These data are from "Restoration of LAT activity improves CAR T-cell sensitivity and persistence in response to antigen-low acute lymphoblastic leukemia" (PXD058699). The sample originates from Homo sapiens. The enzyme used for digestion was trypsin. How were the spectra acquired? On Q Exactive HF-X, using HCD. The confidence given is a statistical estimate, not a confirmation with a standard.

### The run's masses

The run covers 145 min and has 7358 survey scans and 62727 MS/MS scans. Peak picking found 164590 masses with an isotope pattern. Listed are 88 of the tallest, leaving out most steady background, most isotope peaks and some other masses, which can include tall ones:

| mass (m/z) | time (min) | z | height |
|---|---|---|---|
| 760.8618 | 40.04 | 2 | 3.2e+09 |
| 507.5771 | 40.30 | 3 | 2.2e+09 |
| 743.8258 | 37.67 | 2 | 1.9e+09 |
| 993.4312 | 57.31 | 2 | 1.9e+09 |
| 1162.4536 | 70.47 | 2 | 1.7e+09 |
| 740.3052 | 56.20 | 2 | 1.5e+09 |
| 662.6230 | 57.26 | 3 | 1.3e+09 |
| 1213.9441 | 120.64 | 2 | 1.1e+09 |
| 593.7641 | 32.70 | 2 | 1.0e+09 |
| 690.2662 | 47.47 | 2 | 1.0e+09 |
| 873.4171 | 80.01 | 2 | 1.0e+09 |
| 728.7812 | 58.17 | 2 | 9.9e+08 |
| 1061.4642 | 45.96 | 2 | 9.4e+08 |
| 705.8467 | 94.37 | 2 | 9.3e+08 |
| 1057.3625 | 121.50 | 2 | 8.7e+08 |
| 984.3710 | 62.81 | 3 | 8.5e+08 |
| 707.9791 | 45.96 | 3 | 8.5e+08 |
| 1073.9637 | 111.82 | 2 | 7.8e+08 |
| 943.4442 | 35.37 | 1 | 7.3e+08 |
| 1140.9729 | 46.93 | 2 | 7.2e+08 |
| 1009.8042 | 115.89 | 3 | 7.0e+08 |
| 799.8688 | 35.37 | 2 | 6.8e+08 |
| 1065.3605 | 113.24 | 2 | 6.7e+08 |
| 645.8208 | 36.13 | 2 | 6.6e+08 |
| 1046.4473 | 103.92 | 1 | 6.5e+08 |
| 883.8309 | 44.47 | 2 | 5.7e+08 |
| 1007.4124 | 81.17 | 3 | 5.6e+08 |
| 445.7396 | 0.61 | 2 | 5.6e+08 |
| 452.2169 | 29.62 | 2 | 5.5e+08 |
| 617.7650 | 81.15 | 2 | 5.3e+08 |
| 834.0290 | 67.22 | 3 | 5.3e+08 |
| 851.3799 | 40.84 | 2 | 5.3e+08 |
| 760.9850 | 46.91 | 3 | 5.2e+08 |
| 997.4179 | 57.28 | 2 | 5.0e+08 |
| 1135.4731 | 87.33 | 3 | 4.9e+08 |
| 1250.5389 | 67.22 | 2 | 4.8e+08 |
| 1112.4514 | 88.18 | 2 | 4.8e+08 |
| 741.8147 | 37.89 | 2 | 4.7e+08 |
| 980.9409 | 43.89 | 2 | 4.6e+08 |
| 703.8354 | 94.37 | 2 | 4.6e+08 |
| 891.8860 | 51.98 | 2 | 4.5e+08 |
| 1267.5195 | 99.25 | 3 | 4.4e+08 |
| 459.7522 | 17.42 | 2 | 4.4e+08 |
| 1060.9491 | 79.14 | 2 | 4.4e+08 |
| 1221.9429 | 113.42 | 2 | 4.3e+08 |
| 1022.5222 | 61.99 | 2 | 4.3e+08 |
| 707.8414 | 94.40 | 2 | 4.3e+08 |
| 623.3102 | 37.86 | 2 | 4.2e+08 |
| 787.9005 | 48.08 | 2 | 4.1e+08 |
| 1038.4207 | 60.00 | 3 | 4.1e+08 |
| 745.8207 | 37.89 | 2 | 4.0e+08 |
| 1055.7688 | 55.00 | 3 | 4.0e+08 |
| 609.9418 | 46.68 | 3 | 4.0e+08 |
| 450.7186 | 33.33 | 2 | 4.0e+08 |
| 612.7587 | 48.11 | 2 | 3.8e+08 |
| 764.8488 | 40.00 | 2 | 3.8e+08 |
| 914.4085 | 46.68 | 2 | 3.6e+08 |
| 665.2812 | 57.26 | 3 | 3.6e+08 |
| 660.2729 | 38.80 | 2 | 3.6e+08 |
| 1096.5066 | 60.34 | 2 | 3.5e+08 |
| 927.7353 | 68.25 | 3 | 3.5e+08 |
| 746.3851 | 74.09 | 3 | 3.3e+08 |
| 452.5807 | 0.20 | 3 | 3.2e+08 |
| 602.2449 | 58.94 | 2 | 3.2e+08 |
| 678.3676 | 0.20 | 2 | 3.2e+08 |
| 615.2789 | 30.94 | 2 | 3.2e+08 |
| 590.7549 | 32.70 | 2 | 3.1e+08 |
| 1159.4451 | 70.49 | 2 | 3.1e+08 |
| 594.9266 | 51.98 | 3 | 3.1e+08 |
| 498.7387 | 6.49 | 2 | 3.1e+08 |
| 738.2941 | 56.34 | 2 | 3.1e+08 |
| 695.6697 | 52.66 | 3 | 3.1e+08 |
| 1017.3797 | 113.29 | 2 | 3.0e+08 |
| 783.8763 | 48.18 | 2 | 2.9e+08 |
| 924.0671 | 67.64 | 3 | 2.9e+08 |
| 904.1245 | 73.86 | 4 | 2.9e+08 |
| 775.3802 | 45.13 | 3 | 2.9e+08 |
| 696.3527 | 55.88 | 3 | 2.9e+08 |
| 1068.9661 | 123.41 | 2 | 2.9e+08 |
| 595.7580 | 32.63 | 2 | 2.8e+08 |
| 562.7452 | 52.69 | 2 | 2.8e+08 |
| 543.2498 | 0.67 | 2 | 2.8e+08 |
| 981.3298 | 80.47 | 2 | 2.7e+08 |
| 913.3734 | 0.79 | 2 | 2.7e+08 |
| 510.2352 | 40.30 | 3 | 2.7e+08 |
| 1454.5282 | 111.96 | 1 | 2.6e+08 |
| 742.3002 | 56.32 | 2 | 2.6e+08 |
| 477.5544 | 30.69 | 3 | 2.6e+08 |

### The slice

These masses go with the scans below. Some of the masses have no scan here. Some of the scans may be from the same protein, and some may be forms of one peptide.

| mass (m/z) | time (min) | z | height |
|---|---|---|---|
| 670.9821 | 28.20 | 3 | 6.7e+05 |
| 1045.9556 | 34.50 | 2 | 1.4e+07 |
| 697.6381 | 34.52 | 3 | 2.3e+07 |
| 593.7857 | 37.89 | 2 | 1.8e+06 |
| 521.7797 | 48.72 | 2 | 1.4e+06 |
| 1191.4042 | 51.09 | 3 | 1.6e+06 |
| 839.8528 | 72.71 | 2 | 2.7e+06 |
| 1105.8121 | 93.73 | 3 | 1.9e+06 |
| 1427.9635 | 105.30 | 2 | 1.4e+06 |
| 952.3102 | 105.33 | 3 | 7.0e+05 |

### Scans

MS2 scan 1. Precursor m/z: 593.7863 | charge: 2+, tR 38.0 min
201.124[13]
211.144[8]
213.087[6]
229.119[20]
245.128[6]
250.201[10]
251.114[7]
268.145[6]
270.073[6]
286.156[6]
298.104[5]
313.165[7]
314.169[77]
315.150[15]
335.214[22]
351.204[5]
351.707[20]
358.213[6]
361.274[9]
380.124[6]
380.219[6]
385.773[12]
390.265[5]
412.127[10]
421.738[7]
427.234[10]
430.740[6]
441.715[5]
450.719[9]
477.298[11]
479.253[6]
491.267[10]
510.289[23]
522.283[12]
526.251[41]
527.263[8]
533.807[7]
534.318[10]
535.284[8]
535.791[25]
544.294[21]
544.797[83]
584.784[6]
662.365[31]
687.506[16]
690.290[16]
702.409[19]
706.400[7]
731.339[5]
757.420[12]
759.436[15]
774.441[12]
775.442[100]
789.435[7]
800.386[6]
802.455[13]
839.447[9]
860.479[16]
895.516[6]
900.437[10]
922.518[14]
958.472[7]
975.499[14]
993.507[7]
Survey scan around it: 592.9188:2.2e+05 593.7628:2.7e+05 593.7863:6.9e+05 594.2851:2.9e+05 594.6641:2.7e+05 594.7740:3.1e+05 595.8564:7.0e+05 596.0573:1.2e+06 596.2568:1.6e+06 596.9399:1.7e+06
Annotated peaks:
201.124  a2
229.119  b2
351.707  y7-H3PO4 2+
380.219  y8-H3PO4 2+
390.265  y4-H3PO4
430.740  y9-H3PO4 2+
477.298  y5-H3PO4
544.797  precursor-H3PO4 2+
584.784  precursor-H2O 2+
702.409  y7-H3PO4
759.436  y8-H3PO4
800.386  y7
860.479  y9-H3PO4
958.472  y9
975.499  y10-H3PO4
Putative IDs: {"LDTGPQSLS(ph)GK(+4)": "80%", "LDTGPQS(ph)LSGK(+4)": "20%"}
Positional isomers that this scan does not fully resolve.
From: General transcription factor IIF subunit 1 (GTF2F1, P35269)

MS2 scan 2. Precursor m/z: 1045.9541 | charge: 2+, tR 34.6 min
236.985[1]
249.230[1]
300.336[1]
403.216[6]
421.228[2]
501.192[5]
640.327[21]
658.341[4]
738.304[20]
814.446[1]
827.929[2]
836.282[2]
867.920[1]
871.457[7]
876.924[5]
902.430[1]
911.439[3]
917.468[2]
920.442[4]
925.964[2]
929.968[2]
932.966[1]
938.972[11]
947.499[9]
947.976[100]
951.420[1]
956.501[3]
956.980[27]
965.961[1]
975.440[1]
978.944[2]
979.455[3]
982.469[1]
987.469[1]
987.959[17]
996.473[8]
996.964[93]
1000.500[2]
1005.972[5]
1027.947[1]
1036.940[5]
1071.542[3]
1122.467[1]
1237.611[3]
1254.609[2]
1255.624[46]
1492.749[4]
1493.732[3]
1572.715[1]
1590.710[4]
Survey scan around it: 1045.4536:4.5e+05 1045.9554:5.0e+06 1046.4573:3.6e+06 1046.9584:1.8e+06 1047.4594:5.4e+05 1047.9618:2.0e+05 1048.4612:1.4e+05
Annotated peaks:
403.216  b4-H3PO4
501.192  b4
738.304  b7-H3PO4
814.446  y8
827.929  y17-H3PO4 2+
836.282  b7
867.920  y17-H2O 2+
871.457  y9
876.924  y17 2+
911.439  y18-H3PO4 2+
951.420  y18-H2O 2+
996.964  precursor-H3PO4 2+
1000.500  y10
1036.940  precursor-H2O 2+
1071.542  y11
1122.467  b11-H3PO4
1237.611  y13-H2O
1255.624  y13
1492.749  y16-H3PO4
1572.715  y16-H2O
1590.710  y16
Putative IDs: {"GNS(ph)R(+6)PGT(ph)PSAEGGSTSSTLR(+6)": "90%"}
From: General transcription factor IIF subunit 1 (GTF2F1, P35269)

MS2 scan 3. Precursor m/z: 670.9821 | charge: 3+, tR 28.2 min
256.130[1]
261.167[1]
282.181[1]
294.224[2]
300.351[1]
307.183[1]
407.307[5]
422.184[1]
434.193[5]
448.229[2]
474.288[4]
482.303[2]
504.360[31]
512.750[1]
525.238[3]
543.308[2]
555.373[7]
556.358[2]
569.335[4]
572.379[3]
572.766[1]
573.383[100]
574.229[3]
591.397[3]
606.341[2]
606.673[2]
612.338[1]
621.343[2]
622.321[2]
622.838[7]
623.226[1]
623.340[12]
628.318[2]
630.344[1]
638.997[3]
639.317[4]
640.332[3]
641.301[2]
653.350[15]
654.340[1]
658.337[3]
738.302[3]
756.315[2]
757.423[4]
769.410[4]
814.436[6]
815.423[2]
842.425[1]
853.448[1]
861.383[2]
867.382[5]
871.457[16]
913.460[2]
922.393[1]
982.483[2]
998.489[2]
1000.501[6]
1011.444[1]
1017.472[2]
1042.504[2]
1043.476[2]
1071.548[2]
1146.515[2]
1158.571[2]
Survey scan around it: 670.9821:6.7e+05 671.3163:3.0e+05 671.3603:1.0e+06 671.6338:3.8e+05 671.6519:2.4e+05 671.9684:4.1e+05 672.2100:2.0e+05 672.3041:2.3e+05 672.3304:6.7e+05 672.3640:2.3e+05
Compared with scan 2, the neutral mass is about 79.97 Da lighter. Shared peaks include that scan's y8, y9, y10 and y11. Moved by the same mass: that scan's b7 to 756.315.
Annotated peaks:
256.130  int. PGT
294.224  y2
482.303  y4
569.335  y5
628.318  y13 2+
653.350  y6-NH3
658.337  b7-H3PO4
738.302  b7-H2O
756.315  b7
757.423  y7
814.436  y8
842.425  b9-H3PO4
853.448  y9-H2O
871.457  y9
913.460  b10-H3PO4
922.393  b9-H2O
982.483  y10-H2O
1000.501  y10
1011.444  b10
1042.504  b11-H3PO4
1071.548  y11
1158.571  y12
Putative IDs: {"GNS(ph)R(+6)PGTPSAEGGSTSSTLR(+6)": "60%", "GNSR(+6)PGT(ph)PSAEGGSTSSTLR(+6)": "40%"}
Positional isomers that this scan does not fully resolve.
From: General transcription factor IIF subunit 1 (GTF2F1, P35269)

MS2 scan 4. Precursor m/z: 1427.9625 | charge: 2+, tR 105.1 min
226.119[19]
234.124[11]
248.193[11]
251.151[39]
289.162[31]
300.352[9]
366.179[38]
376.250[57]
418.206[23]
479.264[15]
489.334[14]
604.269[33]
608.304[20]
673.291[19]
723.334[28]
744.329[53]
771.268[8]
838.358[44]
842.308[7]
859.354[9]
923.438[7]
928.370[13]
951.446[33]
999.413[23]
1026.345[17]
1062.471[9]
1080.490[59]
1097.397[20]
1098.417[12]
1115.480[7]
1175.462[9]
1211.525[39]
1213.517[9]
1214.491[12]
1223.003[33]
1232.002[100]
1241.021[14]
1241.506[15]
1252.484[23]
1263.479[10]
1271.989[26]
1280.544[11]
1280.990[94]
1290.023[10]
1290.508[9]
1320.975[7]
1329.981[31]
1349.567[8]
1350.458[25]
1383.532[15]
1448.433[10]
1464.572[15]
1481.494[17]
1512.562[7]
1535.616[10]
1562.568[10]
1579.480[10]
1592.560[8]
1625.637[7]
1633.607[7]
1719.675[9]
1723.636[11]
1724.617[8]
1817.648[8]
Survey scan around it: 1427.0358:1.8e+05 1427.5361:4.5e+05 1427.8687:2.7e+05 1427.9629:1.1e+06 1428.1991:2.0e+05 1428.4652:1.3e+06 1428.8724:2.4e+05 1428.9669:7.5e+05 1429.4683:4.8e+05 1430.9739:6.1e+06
Annotated peaks:
251.151  b2
289.162  y3
366.179  b3
418.206  y4
479.264  b4
604.269  y6
608.304  b5
673.291  y7-H3PO4
723.334  b6
744.329  y8-H3PO4
771.268  y7
838.358  b7
842.308  y8
859.354  y9-H3PO4
951.446  b8
1026.345  y10-H3PO4
1062.471  b9-H2O
1080.490  b9
1097.397  y11-H3PO4
1211.525  b10
1280.544  b11-H3PO4
1562.568  b13-H3PO4
1633.607  b14-H3PO4
Putative IDs: {"IHDLEDDLEMS(ph)S(ph)DAS(ph)DAS(ph)GEEGGR": "98%"}
From: General transcription factor IIF subunit 1 (GTF2F1, P35269)

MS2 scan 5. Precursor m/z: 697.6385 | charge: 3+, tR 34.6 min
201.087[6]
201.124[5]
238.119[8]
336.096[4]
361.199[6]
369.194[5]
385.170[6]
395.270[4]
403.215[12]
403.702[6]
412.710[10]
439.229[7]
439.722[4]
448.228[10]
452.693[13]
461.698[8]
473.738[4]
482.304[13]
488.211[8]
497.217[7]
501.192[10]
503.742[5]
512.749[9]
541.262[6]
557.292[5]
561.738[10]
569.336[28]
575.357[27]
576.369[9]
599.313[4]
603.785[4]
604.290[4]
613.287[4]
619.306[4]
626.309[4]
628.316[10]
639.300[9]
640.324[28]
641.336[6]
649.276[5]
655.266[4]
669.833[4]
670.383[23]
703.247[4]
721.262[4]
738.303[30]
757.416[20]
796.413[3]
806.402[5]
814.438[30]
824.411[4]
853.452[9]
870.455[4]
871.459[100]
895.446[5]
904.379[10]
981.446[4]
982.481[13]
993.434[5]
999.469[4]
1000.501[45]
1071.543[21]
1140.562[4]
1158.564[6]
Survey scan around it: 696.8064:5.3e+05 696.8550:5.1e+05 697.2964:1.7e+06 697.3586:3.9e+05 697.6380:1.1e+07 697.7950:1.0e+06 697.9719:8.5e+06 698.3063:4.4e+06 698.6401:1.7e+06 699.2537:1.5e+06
Same neutral mass as scan 2, in a different charge state and at about the same time. Recurring here: scan 2's b4, y8, y9, y10 and y11.
Annotated peaks:
201.087  int. AE
336.096  int. PGT(ph)
385.170  int. PSAE
395.270  y3
403.215  b4-H3PO4
461.698  b9-H3PO4 2+
482.304  y4
497.217  b10-H3PO4 2+
501.192  b4
557.292  b6-H3PO4
561.738  b11-H3PO4 2+
569.336  y5
619.306  y13-H2O 2+
628.316  y13 2+
655.266  b6
669.833  y14-H3PO4 2+
670.383  y6
738.303  b7-H3PO4
757.416  y7
814.438  y8
853.452  y9-H2O
871.459  y9
993.434  b10-H3PO4
1000.501  y10
1071.543  y11
1140.562  y12-H2O
1158.564  y12
Putative IDs: {"GNS(ph)R(+6)PGT(ph)PSAEGGSTSSTLR(+6)": "99%"}
From: General transcription factor IIF subunit 1 (GTF2F1, P35269)

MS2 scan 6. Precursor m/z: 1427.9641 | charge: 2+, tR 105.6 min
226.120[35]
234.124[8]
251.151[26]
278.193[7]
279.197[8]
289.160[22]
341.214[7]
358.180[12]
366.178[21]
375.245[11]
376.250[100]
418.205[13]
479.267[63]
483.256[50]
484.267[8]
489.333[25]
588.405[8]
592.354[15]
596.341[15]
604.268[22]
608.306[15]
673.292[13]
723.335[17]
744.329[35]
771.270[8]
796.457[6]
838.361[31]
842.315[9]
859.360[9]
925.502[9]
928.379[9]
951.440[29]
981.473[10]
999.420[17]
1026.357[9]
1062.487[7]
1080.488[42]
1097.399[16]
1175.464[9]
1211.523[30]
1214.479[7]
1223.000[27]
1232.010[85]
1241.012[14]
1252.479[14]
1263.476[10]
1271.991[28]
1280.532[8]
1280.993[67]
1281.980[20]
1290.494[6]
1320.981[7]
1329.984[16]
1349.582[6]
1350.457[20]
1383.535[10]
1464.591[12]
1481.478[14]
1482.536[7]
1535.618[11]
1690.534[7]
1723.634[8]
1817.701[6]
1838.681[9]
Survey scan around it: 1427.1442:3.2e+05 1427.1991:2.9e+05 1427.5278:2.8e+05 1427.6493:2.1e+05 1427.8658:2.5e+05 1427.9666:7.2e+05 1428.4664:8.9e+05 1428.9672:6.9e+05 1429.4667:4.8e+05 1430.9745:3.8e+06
Same precursor as scan 4 and at about the same time. Shared peaks include scan 4's b8, b9, b10, y3, y4, y6, y7 and y8.
Annotated peaks:
251.151  b2
289.160  y3
366.178  b3
418.205  y4
479.267  b4
604.268  y6
608.306  b5
673.292  y7-H3PO4
723.335  b6
744.329  y8-H3PO4
771.270  y7
838.361  b7
842.315  y8
859.360  y9-H3PO4
951.440  b8
1026.357  y10-H3PO4
1062.487  b9-H2O
1080.488  b9
1097.399  y11-H3PO4
1211.523  b10
Putative IDs: {"IHDLEDDLEMS(ph)S(ph)DAS(ph)DAS(ph)GEEGGR": "98%"}
From: General transcription factor IIF subunit 1 (GTF2F1, P35269)

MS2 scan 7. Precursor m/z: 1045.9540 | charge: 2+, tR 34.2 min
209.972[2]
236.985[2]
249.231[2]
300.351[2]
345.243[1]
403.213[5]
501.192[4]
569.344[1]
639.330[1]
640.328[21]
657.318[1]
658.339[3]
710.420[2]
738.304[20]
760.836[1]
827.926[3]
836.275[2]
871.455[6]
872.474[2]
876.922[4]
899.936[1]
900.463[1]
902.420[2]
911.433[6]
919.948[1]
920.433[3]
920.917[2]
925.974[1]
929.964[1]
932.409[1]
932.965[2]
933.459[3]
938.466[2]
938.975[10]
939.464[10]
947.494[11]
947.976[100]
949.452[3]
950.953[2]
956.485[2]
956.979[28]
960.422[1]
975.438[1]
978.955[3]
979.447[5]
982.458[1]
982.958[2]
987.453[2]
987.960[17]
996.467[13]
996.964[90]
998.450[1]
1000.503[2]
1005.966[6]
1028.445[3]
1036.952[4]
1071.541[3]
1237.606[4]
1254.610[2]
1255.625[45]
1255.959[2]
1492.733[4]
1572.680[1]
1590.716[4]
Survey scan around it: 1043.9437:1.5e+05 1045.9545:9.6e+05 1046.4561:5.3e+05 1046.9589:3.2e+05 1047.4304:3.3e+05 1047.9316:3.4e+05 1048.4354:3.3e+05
Same precursor as scan 2 and at about the same time. Shared peaks include that scan's b4, b7, y9, y10, y11, y13, y16 and y17 2+.
Annotated peaks:
403.213  b4-H3PO4
501.192  b4
738.304  b7-H3PO4
827.926  y17-H3PO4 2+
836.275  b7
871.455  y9
876.922  y17 2+
911.433  y18-H3PO4 2+
960.422  y18 2+
996.964  precursor-H3PO4 2+
1000.503  y10
1036.952  precursor-H2O 2+
1071.541  y11
1237.606  y13-H2O
1255.625  y13
1492.733  y16-H3PO4
1590.716  y16
Putative IDs: {"GNS(ph)R(+6)PGT(ph)PSAEGGSTSSTLR(+6)": "90%"}
From: General transcription factor IIF subunit 1 (GTF2F1, P35269)

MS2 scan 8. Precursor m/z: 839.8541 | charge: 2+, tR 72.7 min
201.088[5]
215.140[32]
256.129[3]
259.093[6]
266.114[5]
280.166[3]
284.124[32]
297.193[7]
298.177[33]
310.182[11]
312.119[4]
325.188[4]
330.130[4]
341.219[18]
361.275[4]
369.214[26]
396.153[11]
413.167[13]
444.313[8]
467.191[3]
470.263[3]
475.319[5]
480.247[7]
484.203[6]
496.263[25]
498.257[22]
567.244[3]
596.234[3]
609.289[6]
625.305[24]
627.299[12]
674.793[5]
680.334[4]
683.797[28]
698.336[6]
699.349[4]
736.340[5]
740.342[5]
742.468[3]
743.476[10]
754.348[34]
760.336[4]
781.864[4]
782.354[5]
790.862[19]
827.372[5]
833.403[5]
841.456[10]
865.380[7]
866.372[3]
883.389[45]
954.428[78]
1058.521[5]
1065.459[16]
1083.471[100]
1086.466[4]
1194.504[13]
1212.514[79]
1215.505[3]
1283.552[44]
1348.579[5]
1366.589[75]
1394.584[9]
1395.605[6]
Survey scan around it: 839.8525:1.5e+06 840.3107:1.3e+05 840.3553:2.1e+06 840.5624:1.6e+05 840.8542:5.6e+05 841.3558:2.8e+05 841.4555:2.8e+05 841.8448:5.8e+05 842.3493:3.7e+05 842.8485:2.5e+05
Annotated peaks:
201.088  int. AE
215.140  b2
259.093  int. EE
298.177  b3-H3PO4
310.182  y2
312.119  int. AEE-H2O
330.130  int. AEE
369.214  b4-H3PO4
396.153  b3
467.191  b4
496.263  y3
498.257  b5-H3PO4
596.234  b5
625.305  y4
627.299  b6-H3PO4
683.797  y11-H3PO4 2+
698.336  b7-H3PO4
736.340  y5-H2O
740.342  y12-H3PO4 2+
754.348  y5
790.862  precursor-H3PO4 2+
865.380  y6-H2O
866.372  y6-NH3
883.389  y6
954.428  y7
1065.459  y8-H2O
1083.471  y8
1194.504  y9-H2O
1212.514  y9
1283.552  y10
1366.589  y11-H3PO4
Putative IDs: {"TLT(ph)AEEAEEEWER(+6)": "99%"}
From: General transcription factor IIF subunit 1 (GTF2F1, P35269)

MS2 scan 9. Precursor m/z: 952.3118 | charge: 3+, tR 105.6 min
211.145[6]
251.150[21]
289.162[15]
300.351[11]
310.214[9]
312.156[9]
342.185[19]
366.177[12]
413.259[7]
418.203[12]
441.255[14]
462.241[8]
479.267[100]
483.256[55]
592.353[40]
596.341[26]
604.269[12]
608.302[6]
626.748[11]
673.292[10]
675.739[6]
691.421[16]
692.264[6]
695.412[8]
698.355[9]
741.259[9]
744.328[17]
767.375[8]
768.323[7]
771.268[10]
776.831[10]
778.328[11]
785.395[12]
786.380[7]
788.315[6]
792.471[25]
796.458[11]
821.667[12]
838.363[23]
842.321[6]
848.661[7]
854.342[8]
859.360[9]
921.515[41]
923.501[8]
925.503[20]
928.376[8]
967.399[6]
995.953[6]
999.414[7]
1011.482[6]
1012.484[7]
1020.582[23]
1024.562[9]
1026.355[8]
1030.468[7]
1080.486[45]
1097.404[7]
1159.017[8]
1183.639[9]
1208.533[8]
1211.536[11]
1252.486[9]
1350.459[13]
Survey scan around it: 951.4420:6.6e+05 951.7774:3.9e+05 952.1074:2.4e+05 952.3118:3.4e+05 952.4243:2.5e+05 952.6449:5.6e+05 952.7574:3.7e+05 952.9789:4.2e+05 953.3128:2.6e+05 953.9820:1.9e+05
Same neutral mass as scan 6, in a different charge state and at about the same time. Recurring here: scan 6's b5, b7, b9, b10, y3, y4, y6 and y7.
Annotated peaks:
251.150  b2
289.162  y3
366.177  b3
418.203  y4
479.267  b4
604.269  y6
608.302  b5
673.292  y7-H3PO4
744.328  y8-H3PO4
771.268  y7
838.363  b7
859.360  y9-H3PO4
1026.355  y10-H3PO4
1080.486  b9
1097.404  y11-H3PO4
1211.536  b10
Putative IDs: {"IHDLEDDLEMS(ph)S(ph)DAS(ph)DAS(ph)GEEGGR": "95%"}
From: General transcription factor IIF subunit 1 (GTF2F1, P35269)

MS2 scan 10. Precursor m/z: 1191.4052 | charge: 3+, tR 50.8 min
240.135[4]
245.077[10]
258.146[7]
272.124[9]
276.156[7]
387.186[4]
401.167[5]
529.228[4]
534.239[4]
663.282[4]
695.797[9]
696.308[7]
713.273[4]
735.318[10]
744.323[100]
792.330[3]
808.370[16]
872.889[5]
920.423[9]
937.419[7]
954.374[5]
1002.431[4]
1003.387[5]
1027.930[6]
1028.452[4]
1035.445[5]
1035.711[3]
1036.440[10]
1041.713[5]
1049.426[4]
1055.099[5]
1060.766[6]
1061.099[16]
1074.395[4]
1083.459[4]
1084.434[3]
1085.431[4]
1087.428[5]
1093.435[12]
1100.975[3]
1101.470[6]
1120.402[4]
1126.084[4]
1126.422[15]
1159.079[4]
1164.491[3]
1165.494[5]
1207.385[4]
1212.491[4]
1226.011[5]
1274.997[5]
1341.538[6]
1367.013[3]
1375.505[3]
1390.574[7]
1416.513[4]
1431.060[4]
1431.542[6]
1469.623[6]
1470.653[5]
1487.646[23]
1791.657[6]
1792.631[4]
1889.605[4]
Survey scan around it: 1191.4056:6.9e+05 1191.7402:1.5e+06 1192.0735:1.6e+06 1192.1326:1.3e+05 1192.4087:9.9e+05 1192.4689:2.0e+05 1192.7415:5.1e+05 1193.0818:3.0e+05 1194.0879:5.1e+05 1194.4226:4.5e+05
Annotated peaks:
245.077  int. DE
258.146  y2-H2O
272.124  b3
276.156  y2
387.186  y3-H2O
401.167  b4
529.228  b5
534.239  y4
663.282  y5
695.797  y11 2+
713.273  b7-H3PO4
735.318  y12-H2O 2+
744.323  y12 2+
792.330  y6
808.370  y13 2+
872.889  y14 2+
920.423  y7
937.419  y15 2+
1035.445  y8
1036.440  y17-H3PO4 2+
1085.431  y17 2+
1100.975  y18-H3PO4 2+
1101.470  y18-H3PO4 2+ M+1
1164.491  y9
1165.494  y19-H3PO4 2+
1390.574  y11
1469.623  y12-H2O
1487.646  y12
Putative IDs: {"GVDEQS(ph)DS(ph)S(ph)EES(ph)EEEKPPEEDKEEEEEK": "95%"}
From: General transcription factor IIF subunit 1 (GTF2F1, P35269)

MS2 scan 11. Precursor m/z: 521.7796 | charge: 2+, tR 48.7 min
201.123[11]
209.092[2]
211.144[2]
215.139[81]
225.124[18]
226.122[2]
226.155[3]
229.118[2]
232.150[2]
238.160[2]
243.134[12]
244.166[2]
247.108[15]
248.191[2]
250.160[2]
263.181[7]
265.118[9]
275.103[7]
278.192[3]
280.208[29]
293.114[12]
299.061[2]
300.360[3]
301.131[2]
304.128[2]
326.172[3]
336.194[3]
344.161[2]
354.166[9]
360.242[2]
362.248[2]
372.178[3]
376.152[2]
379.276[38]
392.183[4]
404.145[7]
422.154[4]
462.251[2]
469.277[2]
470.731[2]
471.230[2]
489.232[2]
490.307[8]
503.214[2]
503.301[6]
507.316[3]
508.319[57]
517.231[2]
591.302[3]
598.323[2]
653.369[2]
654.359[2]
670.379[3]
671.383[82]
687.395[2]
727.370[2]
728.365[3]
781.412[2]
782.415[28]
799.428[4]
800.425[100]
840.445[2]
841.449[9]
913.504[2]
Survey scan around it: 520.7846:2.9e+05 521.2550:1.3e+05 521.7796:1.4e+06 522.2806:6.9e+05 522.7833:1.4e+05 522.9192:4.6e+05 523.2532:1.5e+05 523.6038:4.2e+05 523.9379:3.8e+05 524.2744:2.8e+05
Annotated peaks:
201.123  int. EV-CO
215.139  a2
225.124  b2-H2O
229.118  int. EV
243.134  b2
263.181  y2-NH3
265.118  int. EY-CO
275.103  int. EY-H2O
280.208  y2
293.114  int. EY
336.194  y5 2+
354.166  b3-H2O
362.248  y3-NH3
372.178  b3
379.276  y3
392.183  int. YEV
404.145  int. EYE-H2O
422.154  int. EYE
490.307  y4-H2O
508.319  y4
517.231  b4-H2O
653.369  y5-H2O
654.359  y5-NH3
671.383  y5
782.415  y6-H2O
800.425  y6
913.504  y7
Putative IDs: {"EIEYEVVR(+6)": "99%"}
From: Multifunctional protein CAD (CAD, P27708) (or a close relative)

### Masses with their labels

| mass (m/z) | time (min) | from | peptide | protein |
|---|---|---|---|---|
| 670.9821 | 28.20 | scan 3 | GNS(ph)R(+6)PGTPSAEGGSTSSTLR(+6) (site uncertain) | GTF2F1 |
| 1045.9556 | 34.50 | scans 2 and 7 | GNS(ph)R(+6)PGT(ph)PSAEGGSTSSTLR(+6) | GTF2F1 |
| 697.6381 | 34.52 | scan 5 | GNS(ph)R(+6)PGT(ph)PSAEGGSTSSTLR(+6) | GTF2F1 |
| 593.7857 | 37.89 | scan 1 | LDTGPQSLS(ph)GK(+4) (site uncertain) | GTF2F1 |
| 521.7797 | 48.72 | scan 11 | EIEYEVVR(+6) | CAD (or a close relative) |
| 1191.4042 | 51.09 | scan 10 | GVDEQS(ph)DS(ph)S(ph)EES(ph)EEEKPPEEDKEEEEEK | GTF2F1 |
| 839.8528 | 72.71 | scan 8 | TLT(ph)AEEAEEEWER(+6) | GTF2F1 |
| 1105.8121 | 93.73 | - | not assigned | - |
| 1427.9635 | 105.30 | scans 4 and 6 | IHDLEDDLEMS(ph)S(ph)DAS(ph)DAS(ph)GEEGGR | GTF2F1 |
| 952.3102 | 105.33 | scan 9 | IHDLEDDLEMS(ph)S(ph)DAS(ph)DAS(ph)GEEGGR | GTF2F1 |

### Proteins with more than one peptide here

- Scans 1, 2, 3, 4, 5, 6, 7, 8, 9 and 10: 5 peptides of General transcription factor IIF subunit 1 (GTF2F1, P35269). These scans cover residues 154-166, 207-230, 300-327, 383-402 and 425-435 of its 517 residues.